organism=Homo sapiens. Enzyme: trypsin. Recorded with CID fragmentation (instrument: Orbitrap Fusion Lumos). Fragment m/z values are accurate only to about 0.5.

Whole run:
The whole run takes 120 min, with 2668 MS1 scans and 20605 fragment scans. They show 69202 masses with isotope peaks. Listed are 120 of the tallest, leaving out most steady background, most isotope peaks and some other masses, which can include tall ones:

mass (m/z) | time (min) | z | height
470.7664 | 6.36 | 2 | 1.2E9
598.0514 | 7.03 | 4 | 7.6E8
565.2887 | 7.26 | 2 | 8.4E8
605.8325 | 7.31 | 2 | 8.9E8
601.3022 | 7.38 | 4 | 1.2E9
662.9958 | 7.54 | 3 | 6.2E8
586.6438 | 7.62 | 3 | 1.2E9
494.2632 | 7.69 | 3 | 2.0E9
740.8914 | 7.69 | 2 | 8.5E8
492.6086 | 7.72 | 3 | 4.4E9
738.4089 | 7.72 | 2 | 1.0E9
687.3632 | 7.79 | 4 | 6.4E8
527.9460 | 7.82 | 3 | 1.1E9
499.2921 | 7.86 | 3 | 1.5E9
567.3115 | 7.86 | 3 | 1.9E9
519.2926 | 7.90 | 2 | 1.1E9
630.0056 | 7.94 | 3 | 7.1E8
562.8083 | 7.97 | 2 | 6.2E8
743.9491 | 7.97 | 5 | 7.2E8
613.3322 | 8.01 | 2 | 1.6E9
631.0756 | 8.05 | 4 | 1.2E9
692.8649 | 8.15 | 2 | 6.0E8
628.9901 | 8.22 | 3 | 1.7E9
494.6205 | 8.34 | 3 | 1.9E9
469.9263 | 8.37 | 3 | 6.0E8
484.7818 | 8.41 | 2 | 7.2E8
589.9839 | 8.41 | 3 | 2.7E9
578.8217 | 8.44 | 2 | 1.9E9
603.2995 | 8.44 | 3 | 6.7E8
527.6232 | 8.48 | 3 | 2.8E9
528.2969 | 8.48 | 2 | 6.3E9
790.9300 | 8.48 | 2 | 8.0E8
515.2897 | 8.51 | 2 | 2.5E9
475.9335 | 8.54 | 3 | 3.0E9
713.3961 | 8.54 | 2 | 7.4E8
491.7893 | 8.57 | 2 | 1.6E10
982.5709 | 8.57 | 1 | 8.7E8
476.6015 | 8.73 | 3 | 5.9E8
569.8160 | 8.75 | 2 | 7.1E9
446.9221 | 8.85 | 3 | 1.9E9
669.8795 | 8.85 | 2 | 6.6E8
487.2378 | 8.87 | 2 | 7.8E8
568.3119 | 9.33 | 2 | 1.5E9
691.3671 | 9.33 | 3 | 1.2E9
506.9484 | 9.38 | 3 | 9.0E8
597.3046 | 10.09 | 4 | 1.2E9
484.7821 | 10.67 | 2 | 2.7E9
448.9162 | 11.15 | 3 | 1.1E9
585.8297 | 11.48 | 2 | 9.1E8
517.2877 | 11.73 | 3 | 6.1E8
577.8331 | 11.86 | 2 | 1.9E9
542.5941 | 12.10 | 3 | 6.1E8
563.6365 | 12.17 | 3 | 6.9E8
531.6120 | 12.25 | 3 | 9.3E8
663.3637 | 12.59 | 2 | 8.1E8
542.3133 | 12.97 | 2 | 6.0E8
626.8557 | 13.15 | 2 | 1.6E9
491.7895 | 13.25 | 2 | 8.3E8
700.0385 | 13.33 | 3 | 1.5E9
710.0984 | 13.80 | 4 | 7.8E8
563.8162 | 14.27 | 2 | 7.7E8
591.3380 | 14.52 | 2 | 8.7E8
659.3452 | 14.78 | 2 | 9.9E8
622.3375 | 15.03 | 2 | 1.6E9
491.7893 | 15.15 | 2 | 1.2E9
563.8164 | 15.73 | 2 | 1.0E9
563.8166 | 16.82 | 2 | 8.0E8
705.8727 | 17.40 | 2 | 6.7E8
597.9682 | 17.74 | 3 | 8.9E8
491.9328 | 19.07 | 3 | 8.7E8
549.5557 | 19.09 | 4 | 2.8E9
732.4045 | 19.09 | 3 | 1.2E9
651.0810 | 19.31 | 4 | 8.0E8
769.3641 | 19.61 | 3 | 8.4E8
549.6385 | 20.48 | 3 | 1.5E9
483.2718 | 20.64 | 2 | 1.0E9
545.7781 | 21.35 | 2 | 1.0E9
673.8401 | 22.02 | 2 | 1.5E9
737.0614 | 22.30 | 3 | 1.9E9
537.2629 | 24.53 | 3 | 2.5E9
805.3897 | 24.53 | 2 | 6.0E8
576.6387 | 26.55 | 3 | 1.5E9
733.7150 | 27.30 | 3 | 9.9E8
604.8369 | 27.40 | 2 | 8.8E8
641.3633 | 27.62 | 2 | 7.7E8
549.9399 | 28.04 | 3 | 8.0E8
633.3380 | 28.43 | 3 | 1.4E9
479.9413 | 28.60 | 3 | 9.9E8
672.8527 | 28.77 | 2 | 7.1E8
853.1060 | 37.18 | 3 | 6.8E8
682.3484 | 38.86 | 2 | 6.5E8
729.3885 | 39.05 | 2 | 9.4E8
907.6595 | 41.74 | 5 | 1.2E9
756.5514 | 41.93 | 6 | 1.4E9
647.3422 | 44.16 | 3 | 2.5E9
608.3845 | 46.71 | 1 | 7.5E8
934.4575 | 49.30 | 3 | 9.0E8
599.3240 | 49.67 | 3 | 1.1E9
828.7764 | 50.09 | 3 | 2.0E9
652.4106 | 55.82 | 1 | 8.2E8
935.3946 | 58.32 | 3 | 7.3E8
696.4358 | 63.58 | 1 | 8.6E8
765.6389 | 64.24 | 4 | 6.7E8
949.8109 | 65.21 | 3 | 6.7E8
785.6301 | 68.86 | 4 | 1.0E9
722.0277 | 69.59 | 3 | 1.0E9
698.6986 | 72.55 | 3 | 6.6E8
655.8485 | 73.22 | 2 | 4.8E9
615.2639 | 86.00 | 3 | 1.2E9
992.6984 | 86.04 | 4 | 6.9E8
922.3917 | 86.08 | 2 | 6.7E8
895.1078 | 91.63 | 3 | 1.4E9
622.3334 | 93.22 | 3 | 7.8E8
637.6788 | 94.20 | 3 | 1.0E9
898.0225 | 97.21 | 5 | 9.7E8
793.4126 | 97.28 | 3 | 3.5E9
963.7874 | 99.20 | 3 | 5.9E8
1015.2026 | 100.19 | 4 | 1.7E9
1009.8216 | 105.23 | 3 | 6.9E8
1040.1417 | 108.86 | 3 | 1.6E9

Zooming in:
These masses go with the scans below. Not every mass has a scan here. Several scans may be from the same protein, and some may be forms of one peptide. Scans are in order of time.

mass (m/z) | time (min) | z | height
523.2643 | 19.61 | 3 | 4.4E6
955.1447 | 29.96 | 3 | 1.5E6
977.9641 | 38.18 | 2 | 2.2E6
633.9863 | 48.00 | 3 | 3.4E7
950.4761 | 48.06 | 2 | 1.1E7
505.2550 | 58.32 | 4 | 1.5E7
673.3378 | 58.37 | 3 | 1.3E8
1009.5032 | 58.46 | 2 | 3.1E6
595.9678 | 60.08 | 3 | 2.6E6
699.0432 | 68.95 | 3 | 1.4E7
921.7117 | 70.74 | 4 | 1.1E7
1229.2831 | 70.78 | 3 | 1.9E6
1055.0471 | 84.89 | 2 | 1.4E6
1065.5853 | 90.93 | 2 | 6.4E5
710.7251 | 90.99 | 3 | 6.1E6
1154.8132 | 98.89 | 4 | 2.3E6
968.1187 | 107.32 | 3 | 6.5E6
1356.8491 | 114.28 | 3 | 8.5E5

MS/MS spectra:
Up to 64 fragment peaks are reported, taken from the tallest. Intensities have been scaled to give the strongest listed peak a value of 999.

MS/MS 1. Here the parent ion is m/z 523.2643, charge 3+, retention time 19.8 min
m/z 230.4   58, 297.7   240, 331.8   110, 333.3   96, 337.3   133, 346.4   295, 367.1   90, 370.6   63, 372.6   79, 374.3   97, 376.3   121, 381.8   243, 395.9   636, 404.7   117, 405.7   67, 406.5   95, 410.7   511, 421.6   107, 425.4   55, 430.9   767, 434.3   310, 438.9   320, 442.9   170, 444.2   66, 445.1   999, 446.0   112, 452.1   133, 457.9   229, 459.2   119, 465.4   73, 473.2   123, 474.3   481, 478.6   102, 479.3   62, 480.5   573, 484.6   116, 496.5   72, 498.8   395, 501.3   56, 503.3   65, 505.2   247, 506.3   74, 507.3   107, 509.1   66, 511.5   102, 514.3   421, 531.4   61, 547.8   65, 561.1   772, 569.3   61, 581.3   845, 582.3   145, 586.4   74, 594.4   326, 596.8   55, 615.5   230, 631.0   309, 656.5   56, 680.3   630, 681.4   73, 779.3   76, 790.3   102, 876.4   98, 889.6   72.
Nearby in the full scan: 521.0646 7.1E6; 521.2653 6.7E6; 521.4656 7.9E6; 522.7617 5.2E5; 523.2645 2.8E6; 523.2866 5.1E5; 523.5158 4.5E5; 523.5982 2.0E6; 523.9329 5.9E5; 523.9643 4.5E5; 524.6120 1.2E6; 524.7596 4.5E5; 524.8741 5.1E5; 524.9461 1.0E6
Hits:
#1 [+229.1629]-HSAS[+79.9663]PVVFTSAR, probability 90%
#2 [+229.1629]-HS[+79.9663]ASPVVFTSAR, probability 5%
The peaks do not settle the modification site.
From: Signal-induced proliferation-associated 1-like protein 1 (SIPA1L1, O43166)
What each peak is (first sequence):
y3	333.3
y4	434.3
y5	581.3
y6	680.3
y7	779.3
y8	876.4
y8++	438.9
b1	367.1
y6-H2O++	331.8
y9-H3PO4++	473.2
b3-H2O	507.3
b4-H3PO4	594.4
b4-H3PO4++	297.7
b6-H3PO4++	395.9
b9-H3PO4++	569.3
b6++ or b7-H3PO4++	445.1
y5 M+1	582.3
y6 M+1	681.4

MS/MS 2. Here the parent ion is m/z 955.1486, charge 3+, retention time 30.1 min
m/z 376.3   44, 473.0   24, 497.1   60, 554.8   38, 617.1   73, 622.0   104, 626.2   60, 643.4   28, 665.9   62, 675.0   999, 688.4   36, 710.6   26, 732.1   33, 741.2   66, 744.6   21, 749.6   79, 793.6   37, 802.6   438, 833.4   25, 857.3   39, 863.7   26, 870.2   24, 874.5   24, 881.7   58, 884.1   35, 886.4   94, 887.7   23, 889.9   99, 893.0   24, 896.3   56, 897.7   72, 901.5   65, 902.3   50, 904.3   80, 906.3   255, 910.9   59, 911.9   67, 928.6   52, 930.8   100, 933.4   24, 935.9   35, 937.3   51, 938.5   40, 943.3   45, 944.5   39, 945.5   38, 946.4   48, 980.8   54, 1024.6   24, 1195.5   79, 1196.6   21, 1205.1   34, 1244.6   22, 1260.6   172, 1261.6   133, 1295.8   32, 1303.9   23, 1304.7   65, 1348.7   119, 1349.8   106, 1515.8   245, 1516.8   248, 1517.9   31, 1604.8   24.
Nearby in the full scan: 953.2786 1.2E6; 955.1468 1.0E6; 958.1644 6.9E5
Hits:
#1 [+229.1629]-AQTSTDAPTSAPSAPPST[+79.9663]PTPSAGK[+229.1629], probability 50%
#2 [+229.1629]-AQTSTDAPTSAPSAPPS[+79.9663]TPTPSAGK[+229.1629], probability 35%
#3 [+229.1629]-AQTSTDAPTSAPSAPPSTPT[+79.9663]PSAGK[+229.1629], probability 5%
The peaks do not settle the modification site.
From: SURP and G-patch domain-containing protein 1 (SUGP1, Q8IWZ8)
What each peak is (first sequence):
y1	376.3
y5	688.4
y7	886.4
y11	1348.7
y11++	675.0
y12++	710.6
y14++	802.6
b6	833.4
b7	904.3
b11	1260.6
b14	1515.8
b24++	1244.6
y20-H3PO4++	1024.6
b17-H2O++	889.9
b24-H3PO4++	1195.5
b11 M+1	1261.6
y11 M+1	1349.8
b14 M+1	1516.8

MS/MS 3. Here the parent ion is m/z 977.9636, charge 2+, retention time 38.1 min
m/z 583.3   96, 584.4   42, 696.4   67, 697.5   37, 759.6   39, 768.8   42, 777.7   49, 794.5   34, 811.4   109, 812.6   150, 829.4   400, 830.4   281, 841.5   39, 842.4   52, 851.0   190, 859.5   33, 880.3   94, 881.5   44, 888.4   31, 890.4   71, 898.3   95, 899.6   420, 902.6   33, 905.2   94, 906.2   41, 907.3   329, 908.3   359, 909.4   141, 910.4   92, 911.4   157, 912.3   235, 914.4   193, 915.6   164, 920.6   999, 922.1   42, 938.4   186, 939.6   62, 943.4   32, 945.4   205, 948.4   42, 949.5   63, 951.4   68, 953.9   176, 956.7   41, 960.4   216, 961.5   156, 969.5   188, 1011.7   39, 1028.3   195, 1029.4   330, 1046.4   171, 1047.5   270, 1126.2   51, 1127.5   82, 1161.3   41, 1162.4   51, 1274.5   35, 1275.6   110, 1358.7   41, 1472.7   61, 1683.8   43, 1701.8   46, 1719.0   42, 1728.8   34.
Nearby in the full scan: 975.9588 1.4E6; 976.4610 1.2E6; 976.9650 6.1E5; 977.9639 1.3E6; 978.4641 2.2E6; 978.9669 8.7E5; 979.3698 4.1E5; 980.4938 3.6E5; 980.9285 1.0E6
Hits:
#1 [+229.1629]-RNT[+79.9663]IDSTSSFSQFR, probability 20%
#2 [+229.1629]-RNTIDSTS[+79.9663]SFSQFR, probability 20%
#3 [+229.1629]-RNTIDSTSSFS[+79.9663]QFR, probability 15%
#4 [+229.1629]-RNTIDSTSS[+79.9663]FSQFR, probability 15%
The peaks do not settle the modification site.
From: CDK5 and ABL1 enzyme substrate 1 (CABLES1, Q8TDN4), if the peptide is right
What each peak is (first sequence):
y9	1046.4
y10	1161.3
y11	1274.5
b4	794.5
y7-NH3	841.5
y9-H2O	1028.3
y9-NH3	1029.4
b3-H3PO4	583.3
b4-H3PO4	696.4
b5-H3PO4	811.4
b6-H3PO4	898.3
b3-H3PO4 M+1	584.4
b4-H3PO4 M+1	697.5

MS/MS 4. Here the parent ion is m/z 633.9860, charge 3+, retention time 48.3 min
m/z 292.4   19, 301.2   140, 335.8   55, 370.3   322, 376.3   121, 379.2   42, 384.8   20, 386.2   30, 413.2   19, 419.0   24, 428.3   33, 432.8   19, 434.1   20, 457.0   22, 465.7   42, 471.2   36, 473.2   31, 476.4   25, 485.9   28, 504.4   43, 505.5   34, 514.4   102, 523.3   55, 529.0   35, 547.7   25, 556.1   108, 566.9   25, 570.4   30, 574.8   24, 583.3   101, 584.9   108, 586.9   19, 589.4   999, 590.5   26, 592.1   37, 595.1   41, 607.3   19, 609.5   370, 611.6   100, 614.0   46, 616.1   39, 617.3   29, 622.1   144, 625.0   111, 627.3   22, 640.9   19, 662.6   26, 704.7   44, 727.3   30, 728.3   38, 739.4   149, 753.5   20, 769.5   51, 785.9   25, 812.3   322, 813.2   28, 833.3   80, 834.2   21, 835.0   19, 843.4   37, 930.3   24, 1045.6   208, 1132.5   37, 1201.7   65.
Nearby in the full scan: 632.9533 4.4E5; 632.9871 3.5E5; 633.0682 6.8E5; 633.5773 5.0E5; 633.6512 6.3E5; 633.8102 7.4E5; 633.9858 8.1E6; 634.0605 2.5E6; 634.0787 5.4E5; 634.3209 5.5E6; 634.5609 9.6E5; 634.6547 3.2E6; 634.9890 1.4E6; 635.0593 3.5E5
Hits:
#1 [+229.1629]-LNLGTDSDSS[+79.9663]PQK[+229.1629], probability 99%
From: Serine/threonine-protein kinase N1 (PKN1, Q16512)
What each peak is:
y1	376.3
y2	504.4
y3++	301.2
y6++	485.9
b3	570.4
b4	627.3
b5	728.3
b6	843.4
b8	1045.6
b8++	523.3
b9	1132.5
b9++	566.9
y3-H2O	583.3
y4-H3PO4++	335.8
y5-H3PO4++	379.2
b4-H2O	609.5
b8-H2O++	514.4
b10-H3PO4	1201.7

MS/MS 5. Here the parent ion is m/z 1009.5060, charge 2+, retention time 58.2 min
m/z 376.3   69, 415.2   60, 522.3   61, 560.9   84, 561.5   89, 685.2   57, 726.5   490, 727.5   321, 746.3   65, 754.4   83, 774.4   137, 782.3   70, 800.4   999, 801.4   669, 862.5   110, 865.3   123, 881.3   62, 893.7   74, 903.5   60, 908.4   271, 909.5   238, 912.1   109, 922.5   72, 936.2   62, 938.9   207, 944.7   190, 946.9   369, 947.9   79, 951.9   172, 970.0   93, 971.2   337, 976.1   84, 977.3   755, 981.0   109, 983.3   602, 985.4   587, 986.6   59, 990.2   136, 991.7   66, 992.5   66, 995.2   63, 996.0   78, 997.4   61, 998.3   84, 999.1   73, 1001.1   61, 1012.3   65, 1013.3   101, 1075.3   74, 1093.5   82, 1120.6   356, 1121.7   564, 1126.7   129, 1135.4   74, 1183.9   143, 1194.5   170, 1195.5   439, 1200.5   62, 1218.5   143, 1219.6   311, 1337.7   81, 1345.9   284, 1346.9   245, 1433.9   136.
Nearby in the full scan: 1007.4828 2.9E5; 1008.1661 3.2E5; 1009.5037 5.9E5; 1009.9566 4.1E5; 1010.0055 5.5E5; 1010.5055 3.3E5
Hits:
#1 [+229.1629]-YEYDPDIS[+79.9663]PPRK[+229.1629], probability 99%
From: BUD13 homolog (BUD13, Q9BRD0)
What each peak is:
y1	376.3
y4	726.5
y7	1121.7
y7++	561.5
y8	1218.5
b2	522.3
b3	685.2
b4	800.4
b6	1012.3
y6-H3PO4	908.4
y8-H3PO4	1120.6
y8-H2O	1200.5
y8-H3PO4++	560.9
b4-H2O	782.3
b8-H3PO4	1194.5
b4 M+1	801.4

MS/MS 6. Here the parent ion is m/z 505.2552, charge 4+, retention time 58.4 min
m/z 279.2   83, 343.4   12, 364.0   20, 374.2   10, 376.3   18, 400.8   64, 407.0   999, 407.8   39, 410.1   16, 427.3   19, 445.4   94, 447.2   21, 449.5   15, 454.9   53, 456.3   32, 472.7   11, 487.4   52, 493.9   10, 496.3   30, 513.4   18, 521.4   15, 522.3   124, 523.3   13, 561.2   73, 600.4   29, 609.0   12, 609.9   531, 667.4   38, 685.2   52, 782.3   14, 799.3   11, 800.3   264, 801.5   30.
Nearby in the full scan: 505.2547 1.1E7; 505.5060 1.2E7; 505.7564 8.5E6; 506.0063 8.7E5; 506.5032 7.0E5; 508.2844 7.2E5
The same neutral mass as scan 5, at another charge and at about the same time. Shared peaks include scan 5's b2, b3 and b4.
Hits:
#1 [+229.1629]-YEYDPDIS[+79.9663]PPRK[+229.1629], probability 99%
From: BUD13 homolog (BUD13, Q9BRD0)
What each peak is:
y5++	447.2
y8++	609.9
y8+++	407.0
y9+++	445.4
b2	522.3
b3	685.2
b4	800.3
y6-H3PO4++	454.9
b2 M+1	523.3

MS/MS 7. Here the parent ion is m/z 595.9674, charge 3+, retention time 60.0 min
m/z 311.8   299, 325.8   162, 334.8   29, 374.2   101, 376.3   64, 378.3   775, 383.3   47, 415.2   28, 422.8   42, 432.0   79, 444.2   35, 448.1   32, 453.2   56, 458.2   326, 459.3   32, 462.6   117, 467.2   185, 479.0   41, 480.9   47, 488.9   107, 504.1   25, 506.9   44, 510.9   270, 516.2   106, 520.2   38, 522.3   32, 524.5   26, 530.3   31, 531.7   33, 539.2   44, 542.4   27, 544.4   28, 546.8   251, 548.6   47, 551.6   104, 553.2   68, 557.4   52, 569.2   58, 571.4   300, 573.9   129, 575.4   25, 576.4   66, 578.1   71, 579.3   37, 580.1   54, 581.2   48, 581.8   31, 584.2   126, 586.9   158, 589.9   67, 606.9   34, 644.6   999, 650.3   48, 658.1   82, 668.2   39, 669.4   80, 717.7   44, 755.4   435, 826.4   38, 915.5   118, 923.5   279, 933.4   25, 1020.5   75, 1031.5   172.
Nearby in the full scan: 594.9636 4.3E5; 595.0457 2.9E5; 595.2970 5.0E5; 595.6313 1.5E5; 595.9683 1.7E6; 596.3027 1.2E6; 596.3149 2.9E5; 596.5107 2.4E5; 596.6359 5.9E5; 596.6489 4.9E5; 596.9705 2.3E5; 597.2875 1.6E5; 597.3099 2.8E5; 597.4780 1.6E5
Hits:
#1 [+229.1629]-GQSS[+79.9663]PPPAPPIC[+57.0215]LR, probability 65%
#2 [+229.1629]-GQS[+79.9663]SPPPAPPIC[+57.0215]LR, probability 35%
The peaks do not settle the modification site.
From: WD repeat-containing protein 62 (WDR62, O43379)
What each peak is (first sequence):
y6	755.4
y6++	378.3
y7	826.4
y8	923.5
y8++	462.6
y9	1020.5
y9++	510.9
b2	415.2
b4	669.4
b7++	480.9
b8	1031.5
b8++	516.2
b4-H3PO4	571.4
b8-H3PO4++	467.2

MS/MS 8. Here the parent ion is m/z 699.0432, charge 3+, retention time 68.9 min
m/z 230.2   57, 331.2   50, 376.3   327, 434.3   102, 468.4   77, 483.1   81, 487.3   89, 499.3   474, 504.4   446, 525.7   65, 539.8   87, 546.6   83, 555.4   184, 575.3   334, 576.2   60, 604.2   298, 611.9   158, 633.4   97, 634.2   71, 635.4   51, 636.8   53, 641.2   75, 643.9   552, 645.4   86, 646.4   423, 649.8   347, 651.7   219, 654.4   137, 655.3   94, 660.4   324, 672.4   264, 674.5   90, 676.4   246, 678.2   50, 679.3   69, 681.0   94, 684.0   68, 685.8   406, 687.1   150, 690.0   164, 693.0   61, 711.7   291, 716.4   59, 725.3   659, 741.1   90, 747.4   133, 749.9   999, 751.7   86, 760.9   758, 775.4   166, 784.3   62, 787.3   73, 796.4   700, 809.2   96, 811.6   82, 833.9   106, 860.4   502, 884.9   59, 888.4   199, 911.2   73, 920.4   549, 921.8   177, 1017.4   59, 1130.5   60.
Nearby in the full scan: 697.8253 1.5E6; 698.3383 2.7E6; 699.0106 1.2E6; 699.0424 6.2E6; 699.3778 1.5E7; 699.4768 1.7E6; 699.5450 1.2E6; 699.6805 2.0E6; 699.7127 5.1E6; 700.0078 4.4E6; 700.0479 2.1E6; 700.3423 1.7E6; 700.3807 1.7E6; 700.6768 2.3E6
Hits:
#1 [+229.1629]-TVS[+79.9663]PDRLELEAAQK[+229.1629], probability 98%
From: Importin subunit beta-1 (KPNB1, Q14974)
What each peak is:
y1	376.3
y2	504.4
y3	575.3
y4	646.4
y5	775.4
y6	888.4
y7	1017.4
y8	1130.5
y9++	643.9
y11++	749.9
b1	331.2
b5	809.2
b6++	483.1
b7++	539.8
b8++	604.2
b10++	725.3
b11++	760.9
b12++	796.4
b13++	860.4
y2-NH3	487.3
y11-H2O++	741.1
y12-H3PO4++	784.3
b3-H3PO4	499.3
b6-H3PO4++	434.3
b8-H3PO4++	555.4
b9-H3PO4++	611.9
b10-H2O++	716.4
b12-H3PO4++	747.4
b13-H3PO4++	811.6
b10-H3PO4++ or b4-H2O	676.4
y3 M+1	576.2

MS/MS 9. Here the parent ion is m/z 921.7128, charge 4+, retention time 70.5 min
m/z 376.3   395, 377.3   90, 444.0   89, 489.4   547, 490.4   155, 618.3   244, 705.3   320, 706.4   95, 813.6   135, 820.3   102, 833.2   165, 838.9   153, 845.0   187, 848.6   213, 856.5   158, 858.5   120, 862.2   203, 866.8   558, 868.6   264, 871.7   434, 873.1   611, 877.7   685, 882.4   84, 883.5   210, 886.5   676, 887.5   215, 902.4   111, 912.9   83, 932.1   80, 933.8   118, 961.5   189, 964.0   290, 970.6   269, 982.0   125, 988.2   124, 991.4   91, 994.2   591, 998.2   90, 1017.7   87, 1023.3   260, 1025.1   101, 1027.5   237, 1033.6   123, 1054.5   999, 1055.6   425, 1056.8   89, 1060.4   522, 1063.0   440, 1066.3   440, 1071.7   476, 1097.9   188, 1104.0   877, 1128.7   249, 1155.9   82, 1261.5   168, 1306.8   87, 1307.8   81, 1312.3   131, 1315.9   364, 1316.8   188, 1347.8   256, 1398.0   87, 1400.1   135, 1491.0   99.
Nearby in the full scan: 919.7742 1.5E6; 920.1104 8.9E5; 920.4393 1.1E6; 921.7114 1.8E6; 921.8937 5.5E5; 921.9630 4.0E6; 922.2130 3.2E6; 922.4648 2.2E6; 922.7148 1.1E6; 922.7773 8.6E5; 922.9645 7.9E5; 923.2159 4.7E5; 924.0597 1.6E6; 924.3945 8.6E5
Hits:
#1 [+229.1629]-TGQLEGAPAPGPAAS[+79.9663]PQTLDHSGATATGGASELK[+229.1629], probability 85%
From: Hepatocyte nuclear factor 3-alpha (FOXA1, P55317)
What each peak is:
y1	376.3
y2	489.4
y3	618.3
y4	705.3
y8	991.4
y25++	1315.9
y25+++	877.7
y27++	1400.1
y27+++	933.8
b7	886.5
b9	1054.5
b19++	1027.5
b24++	1261.5
b27++	1398.0
b17-H3PO4++	871.7
a7	858.5
y1 M+1	377.3
y2 M+1	490.4
y4 M+1	706.4
b7 M+1	887.5
b9 M+1	1055.6

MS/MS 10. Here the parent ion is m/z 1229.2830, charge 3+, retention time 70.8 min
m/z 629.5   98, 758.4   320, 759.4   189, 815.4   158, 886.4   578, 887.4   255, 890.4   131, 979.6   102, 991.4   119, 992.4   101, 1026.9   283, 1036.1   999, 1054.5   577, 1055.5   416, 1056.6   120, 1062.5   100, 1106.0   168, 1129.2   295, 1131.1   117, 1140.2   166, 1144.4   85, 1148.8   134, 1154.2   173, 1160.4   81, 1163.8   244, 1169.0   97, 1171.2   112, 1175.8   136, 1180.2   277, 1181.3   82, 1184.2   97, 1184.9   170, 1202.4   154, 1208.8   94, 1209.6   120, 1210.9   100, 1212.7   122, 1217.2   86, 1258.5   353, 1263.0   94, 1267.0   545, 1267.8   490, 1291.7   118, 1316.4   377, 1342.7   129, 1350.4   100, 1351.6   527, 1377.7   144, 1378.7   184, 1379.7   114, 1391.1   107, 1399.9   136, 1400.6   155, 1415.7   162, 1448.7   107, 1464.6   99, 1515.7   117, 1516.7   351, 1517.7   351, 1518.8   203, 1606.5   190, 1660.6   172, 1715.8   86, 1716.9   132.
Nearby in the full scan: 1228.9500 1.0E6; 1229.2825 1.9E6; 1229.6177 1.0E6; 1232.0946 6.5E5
Hits:
#1 [+229.1629]-TGQLEGAPAPGPAAS[+79.9663]PQTLDHSGATATGGASELK[+229.1629] at M+2, probability 50%
#2 [+229.1629]-TGQLEGAPAPGPAASPQ[+0.9840]T[+79.9663]LDHSGATATGGASELK[+229.1629] at M+1, probability 25%
#3 [+229.1629]-TGQLEGAPAPGPAASPQT[+79.9663]LDHSGATATGGASELK[+229.1629] at M+2, probability 15%
From: Hepatocyte nuclear factor 3-alpha (FOXA1, P55317)
What each peak is (first sequence):
y7	890.4
y8	991.4
y9	1062.5
y12	1291.7
y13	1378.7
y14	1515.7
y24++	1267.0
y26++	1351.6
y27++	1399.9
b4	629.5
b5	758.4
b6	815.4
b7	886.4
b9	1054.5
b15-H3PO4	1516.7
b28-H3PO4++	1377.7
b7 M+1	887.4
b9 M+1	1055.5
y13 M+1	1379.7
b15-H3PO4 M+1	1517.7

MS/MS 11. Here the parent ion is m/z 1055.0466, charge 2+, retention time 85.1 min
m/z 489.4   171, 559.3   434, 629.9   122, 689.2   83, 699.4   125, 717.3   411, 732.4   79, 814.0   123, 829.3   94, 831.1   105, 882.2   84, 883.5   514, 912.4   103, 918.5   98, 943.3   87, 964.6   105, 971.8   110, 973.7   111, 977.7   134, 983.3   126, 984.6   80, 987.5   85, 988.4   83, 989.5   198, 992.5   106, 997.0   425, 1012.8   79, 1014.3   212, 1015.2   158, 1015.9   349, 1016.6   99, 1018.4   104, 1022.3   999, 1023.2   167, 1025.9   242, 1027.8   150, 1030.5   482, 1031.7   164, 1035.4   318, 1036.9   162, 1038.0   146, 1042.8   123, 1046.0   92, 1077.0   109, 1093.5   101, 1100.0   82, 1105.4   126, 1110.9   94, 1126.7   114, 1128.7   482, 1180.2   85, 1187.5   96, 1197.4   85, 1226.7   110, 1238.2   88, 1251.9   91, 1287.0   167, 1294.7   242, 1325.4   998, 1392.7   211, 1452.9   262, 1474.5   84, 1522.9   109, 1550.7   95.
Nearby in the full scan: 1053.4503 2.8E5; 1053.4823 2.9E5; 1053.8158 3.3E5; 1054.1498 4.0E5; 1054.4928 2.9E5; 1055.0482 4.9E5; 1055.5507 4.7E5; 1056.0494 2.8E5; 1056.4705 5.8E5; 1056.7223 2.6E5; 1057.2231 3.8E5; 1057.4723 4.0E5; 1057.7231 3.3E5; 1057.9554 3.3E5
Hits:
#1 [+229.1629]-DVDASPS[+79.9663]PLSVQDLK[+229.1629], probability 99%
From: SURP and G-patch domain-containing protein 1 (SUGP1, Q8IWZ8)
What each peak is:
y2	489.4
y4	732.4
y6	918.5
y8	1128.7
y10	1392.7
y12	1550.7
b3	559.3
b5	717.3
y10-H3PO4	1294.7
y12-H3PO4	1452.9
b5-H2O	699.4
b7-H3PO4	883.5
b9-H3PO4	1093.5
precursor-H2O++	1046.0

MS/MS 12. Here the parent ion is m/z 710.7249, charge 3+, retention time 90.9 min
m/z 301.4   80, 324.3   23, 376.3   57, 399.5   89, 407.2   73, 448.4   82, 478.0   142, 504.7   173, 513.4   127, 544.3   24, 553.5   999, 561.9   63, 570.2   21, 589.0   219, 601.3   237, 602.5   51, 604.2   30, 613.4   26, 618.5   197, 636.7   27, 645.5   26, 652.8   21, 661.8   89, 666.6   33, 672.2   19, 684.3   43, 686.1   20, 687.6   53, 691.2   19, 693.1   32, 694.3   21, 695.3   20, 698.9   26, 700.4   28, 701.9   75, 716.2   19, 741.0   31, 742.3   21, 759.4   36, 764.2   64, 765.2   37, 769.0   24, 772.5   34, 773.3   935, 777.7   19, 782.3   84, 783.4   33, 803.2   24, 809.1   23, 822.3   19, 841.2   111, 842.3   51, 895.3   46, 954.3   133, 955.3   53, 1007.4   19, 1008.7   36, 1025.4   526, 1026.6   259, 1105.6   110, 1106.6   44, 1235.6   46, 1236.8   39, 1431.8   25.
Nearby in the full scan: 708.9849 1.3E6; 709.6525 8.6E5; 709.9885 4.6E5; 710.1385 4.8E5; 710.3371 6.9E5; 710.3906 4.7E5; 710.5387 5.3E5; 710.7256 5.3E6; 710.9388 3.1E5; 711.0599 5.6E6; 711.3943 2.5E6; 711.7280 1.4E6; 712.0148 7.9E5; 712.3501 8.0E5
Hits:
#1 [+229.1629]-PQDGDVIAPLIT[+79.9663]PQK[+229.1629], probability 99%
From: Deoxynucleoside triphosphate triphosphohydrolase SAMHD1 (SAMHD1, Q9Y3Z3)
What each peak is:
y1	376.3
y3	601.3
y3++	301.4
y4	782.3
y5	895.3
y5++	448.4
y7	1105.6
y7++	553.5
y8++	589.0
y9++	645.5
b3	570.2
b5	742.3
b6	841.2
b7	954.3
b7++	478.0
b8	1025.4
b8++	513.4
b9++	561.9
b10	1235.6
b10++	618.5
y4-H3PO4	684.3
y5-H3PO4++	399.5
b12-H3PO4	1431.8
y3 M+1	602.5
y4 M+1	783.4
b6 M+1	842.3
b7 M+1	955.3
b8 M+1	1026.6
y7 M+1	1106.6

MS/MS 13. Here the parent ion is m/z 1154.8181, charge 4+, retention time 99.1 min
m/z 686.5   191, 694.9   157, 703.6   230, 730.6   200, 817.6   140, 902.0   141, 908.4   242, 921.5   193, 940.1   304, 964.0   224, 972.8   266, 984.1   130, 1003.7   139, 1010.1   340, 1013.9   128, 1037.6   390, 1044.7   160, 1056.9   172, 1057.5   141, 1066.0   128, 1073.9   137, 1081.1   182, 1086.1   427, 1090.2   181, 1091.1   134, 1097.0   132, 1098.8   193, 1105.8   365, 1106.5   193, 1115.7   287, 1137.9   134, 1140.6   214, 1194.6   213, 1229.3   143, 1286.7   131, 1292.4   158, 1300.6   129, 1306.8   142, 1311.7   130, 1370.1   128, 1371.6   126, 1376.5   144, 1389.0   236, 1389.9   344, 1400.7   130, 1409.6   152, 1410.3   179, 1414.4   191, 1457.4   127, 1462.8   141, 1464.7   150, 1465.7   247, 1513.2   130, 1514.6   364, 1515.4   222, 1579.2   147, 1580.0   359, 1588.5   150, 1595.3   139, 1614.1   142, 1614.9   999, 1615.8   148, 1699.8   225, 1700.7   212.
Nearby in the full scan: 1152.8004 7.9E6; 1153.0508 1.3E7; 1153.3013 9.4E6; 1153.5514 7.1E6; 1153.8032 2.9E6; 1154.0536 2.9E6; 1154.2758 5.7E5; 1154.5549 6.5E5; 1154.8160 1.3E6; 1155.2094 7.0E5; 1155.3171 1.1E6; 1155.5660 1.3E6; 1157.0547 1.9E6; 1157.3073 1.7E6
Hits:
#1 [+229.1629]-VDTGVILEEGELK[+229.1629]DDGEDS[+79.9663]EMQVEAPSDSSVIAQQK[+229.1629] at M+1, probability 30%
From: Cleavage and polyadenylation specificity factor subunit 2 (CPSF2, Q9P2I0), if the peptide is right
What each peak is:
y4	703.6
y11++	694.9
y12++	730.6
y24+++	1044.7
b11	1371.6
b13++	921.5
b21++	1400.7
b22++	1464.7
b23++	1514.6
b24++	1579.2

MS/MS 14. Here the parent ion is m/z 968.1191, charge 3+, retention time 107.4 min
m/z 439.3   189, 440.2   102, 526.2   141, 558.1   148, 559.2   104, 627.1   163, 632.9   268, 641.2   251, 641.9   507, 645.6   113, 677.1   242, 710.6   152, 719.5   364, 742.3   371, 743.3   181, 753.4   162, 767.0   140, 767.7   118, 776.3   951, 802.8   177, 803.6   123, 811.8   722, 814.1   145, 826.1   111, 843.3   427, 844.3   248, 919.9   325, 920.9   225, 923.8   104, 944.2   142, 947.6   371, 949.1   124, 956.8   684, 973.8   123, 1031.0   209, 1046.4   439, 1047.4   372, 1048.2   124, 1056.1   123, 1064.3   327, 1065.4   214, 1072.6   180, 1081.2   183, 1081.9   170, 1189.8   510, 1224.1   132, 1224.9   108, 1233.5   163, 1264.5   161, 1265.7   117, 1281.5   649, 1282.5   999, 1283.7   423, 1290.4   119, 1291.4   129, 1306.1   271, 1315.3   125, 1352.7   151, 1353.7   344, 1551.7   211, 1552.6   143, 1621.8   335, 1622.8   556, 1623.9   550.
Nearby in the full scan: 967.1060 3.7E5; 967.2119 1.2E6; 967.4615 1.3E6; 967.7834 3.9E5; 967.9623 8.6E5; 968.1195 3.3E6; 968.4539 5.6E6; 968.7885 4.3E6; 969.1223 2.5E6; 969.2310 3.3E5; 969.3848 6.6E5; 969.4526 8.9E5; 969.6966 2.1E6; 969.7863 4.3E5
Hits:
#1 [+229.1629]-TS[+79.9663]TFC[+57.0215]GTPEFLAPEVLTDTSYTR, probability 35%
#2 [+229.1629]-T[+79.9663]STFC[+57.0215]GTPEFLAPEVLTDTSYTR, probability 25%
#3 [+229.1629]-TST[+79.9663]FC[+57.0215]GTPEFLAPEVLTDTSYTR, probability 20%
#4 [+229.1629]-TSTFC[+57.0215]GT[+79.9663]PEFLAPEVLTDTSYTR, probability 5%
The peaks do not settle the modification site.
From: Serine/threonine-protein kinase N1 (PKN1, Q16512)
What each peak is (first sequence):
y3	439.3
y4	526.2
y5	627.1
y6	742.3
y7	843.3
y11	1281.5
y11++	641.2
y12	1352.7
y12++	677.1
y16++	919.9
b7	1064.3
b9	1290.4
b11++	776.3
b12	1621.8
b12++	811.8
b15++	973.8
b16++	1031.0
b17++	1081.2
b7-H2O	1046.4
b11-H2O++	767.0
y6 M+1	743.3
y7 M+1	844.3
b7 M+1	1065.4

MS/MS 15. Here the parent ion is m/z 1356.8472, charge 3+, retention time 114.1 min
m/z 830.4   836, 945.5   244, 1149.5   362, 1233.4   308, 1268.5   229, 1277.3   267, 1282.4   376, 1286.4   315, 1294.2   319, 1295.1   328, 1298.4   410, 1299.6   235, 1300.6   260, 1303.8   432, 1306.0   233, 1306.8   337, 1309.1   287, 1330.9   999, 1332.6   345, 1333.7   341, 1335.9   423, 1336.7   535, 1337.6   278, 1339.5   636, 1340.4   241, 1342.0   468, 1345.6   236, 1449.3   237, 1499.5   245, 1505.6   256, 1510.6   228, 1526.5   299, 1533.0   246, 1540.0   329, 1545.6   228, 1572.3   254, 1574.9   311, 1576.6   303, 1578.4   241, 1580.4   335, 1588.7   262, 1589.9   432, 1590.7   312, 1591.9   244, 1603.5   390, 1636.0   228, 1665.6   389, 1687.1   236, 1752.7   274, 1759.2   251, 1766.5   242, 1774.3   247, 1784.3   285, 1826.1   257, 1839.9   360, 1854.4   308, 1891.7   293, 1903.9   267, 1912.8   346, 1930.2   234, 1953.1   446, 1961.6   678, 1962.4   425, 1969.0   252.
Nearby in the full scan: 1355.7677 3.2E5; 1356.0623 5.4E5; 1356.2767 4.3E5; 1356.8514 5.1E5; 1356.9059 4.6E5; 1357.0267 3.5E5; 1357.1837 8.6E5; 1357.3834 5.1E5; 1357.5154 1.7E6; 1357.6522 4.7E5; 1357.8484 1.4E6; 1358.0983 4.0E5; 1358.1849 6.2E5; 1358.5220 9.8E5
Hits: unidentified

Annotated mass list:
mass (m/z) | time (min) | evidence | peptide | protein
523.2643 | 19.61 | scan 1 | [+229.1629]-HSAS[+79.9663]PVVFTSAR (site uncertain) | SIPA1L1
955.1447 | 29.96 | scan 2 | [+229.1629]-AQTSTDAPTSAPSAPPST[+79.9663]PTPSAGK[+229.1629] (site uncertain) | SUGP1
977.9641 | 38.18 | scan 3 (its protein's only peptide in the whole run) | [+229.1629]-RNT[+79.9663]IDSTSSFSQFR (only a guess) | CABLES1, if the peptide is right (rests on one peptide)
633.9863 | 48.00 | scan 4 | [+229.1629]-LNLGTDSDSS[+79.9663]PQK[+229.1629] | PKN1
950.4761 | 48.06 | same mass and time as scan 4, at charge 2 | [+229.1629]-LNLGTDSDSS[+79.9663]PQK[+229.1629] | PKN1
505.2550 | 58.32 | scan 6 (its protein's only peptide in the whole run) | [+229.1629]-YEYDPDIS[+79.9663]PPRK[+229.1629] | BUD13 (rests on one peptide)
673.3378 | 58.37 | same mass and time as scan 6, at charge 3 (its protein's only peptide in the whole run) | [+229.1629]-YEYDPDIS[+79.9663]PPRK[+229.1629] | BUD13 (rests on one peptide)
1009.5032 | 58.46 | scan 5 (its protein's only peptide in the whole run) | [+229.1629]-YEYDPDIS[+79.9663]PPRK[+229.1629] | BUD13 (rests on one peptide)
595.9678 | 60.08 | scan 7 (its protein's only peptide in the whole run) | [+229.1629]-GQSS[+79.9663]PPPAPPIC[+57.0215]LR (site uncertain) | WDR62 (rests on one peptide)
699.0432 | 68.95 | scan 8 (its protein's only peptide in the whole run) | [+229.1629]-TVS[+79.9663]PDRLELEAAQK[+229.1629] | KPNB1 (rests on one peptide)
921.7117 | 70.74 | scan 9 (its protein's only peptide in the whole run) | [+229.1629]-TGQLEGAPAPGPAAS[+79.9663]PQTLDHSGATATGGASELK[+229.1629] | FOXA1 (rests on one peptide)
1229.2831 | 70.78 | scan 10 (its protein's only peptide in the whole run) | [+229.1629]-TGQLEGAPAPGPAAS[+79.9663]PQTLDHSGATATGGASELK[+229.1629] at M+2 (modification uncertain) | FOXA1 (rests on one peptide)
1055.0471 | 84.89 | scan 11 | [+229.1629]-DVDASPS[+79.9663]PLSVQDLK[+229.1629] | SUGP1
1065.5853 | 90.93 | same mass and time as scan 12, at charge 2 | [+229.1629]-PQDGDVIAPLIT[+79.9663]PQK[+229.1629] | SAMHD1
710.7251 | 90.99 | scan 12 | [+229.1629]-PQDGDVIAPLIT[+79.9663]PQK[+229.1629] | SAMHD1
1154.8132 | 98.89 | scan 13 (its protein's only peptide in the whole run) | [+229.1629]-VDTGVILEEGELK[+229.1629]DDGEDS[+79.9663]EMQVEAPSDSSVIAQQK[+229.1629] at M+1 (only a guess) | CPSF2, if the peptide is right (rests on one peptide)
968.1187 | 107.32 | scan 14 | [+229.1629]-TS[+79.9663]TFC[+57.0215]GTPEFLAPEVLTDTSYTR (site uncertain) | PKN1
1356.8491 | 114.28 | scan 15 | not assigned | -

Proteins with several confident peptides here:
- Scans 2 and 11: 2 peptides of SURP and G-patch domain-containing protein 1 (SUGP1, Q8IWZ8). These scans cover residues 99-123 and 405-419 of its 645 residues.
- Scans 4 and 14: 2 peptides of Serine/threonine-protein kinase N1 (PKN1, Q16512). These scans cover residues 553-565 and 772-794 of its 942 residues.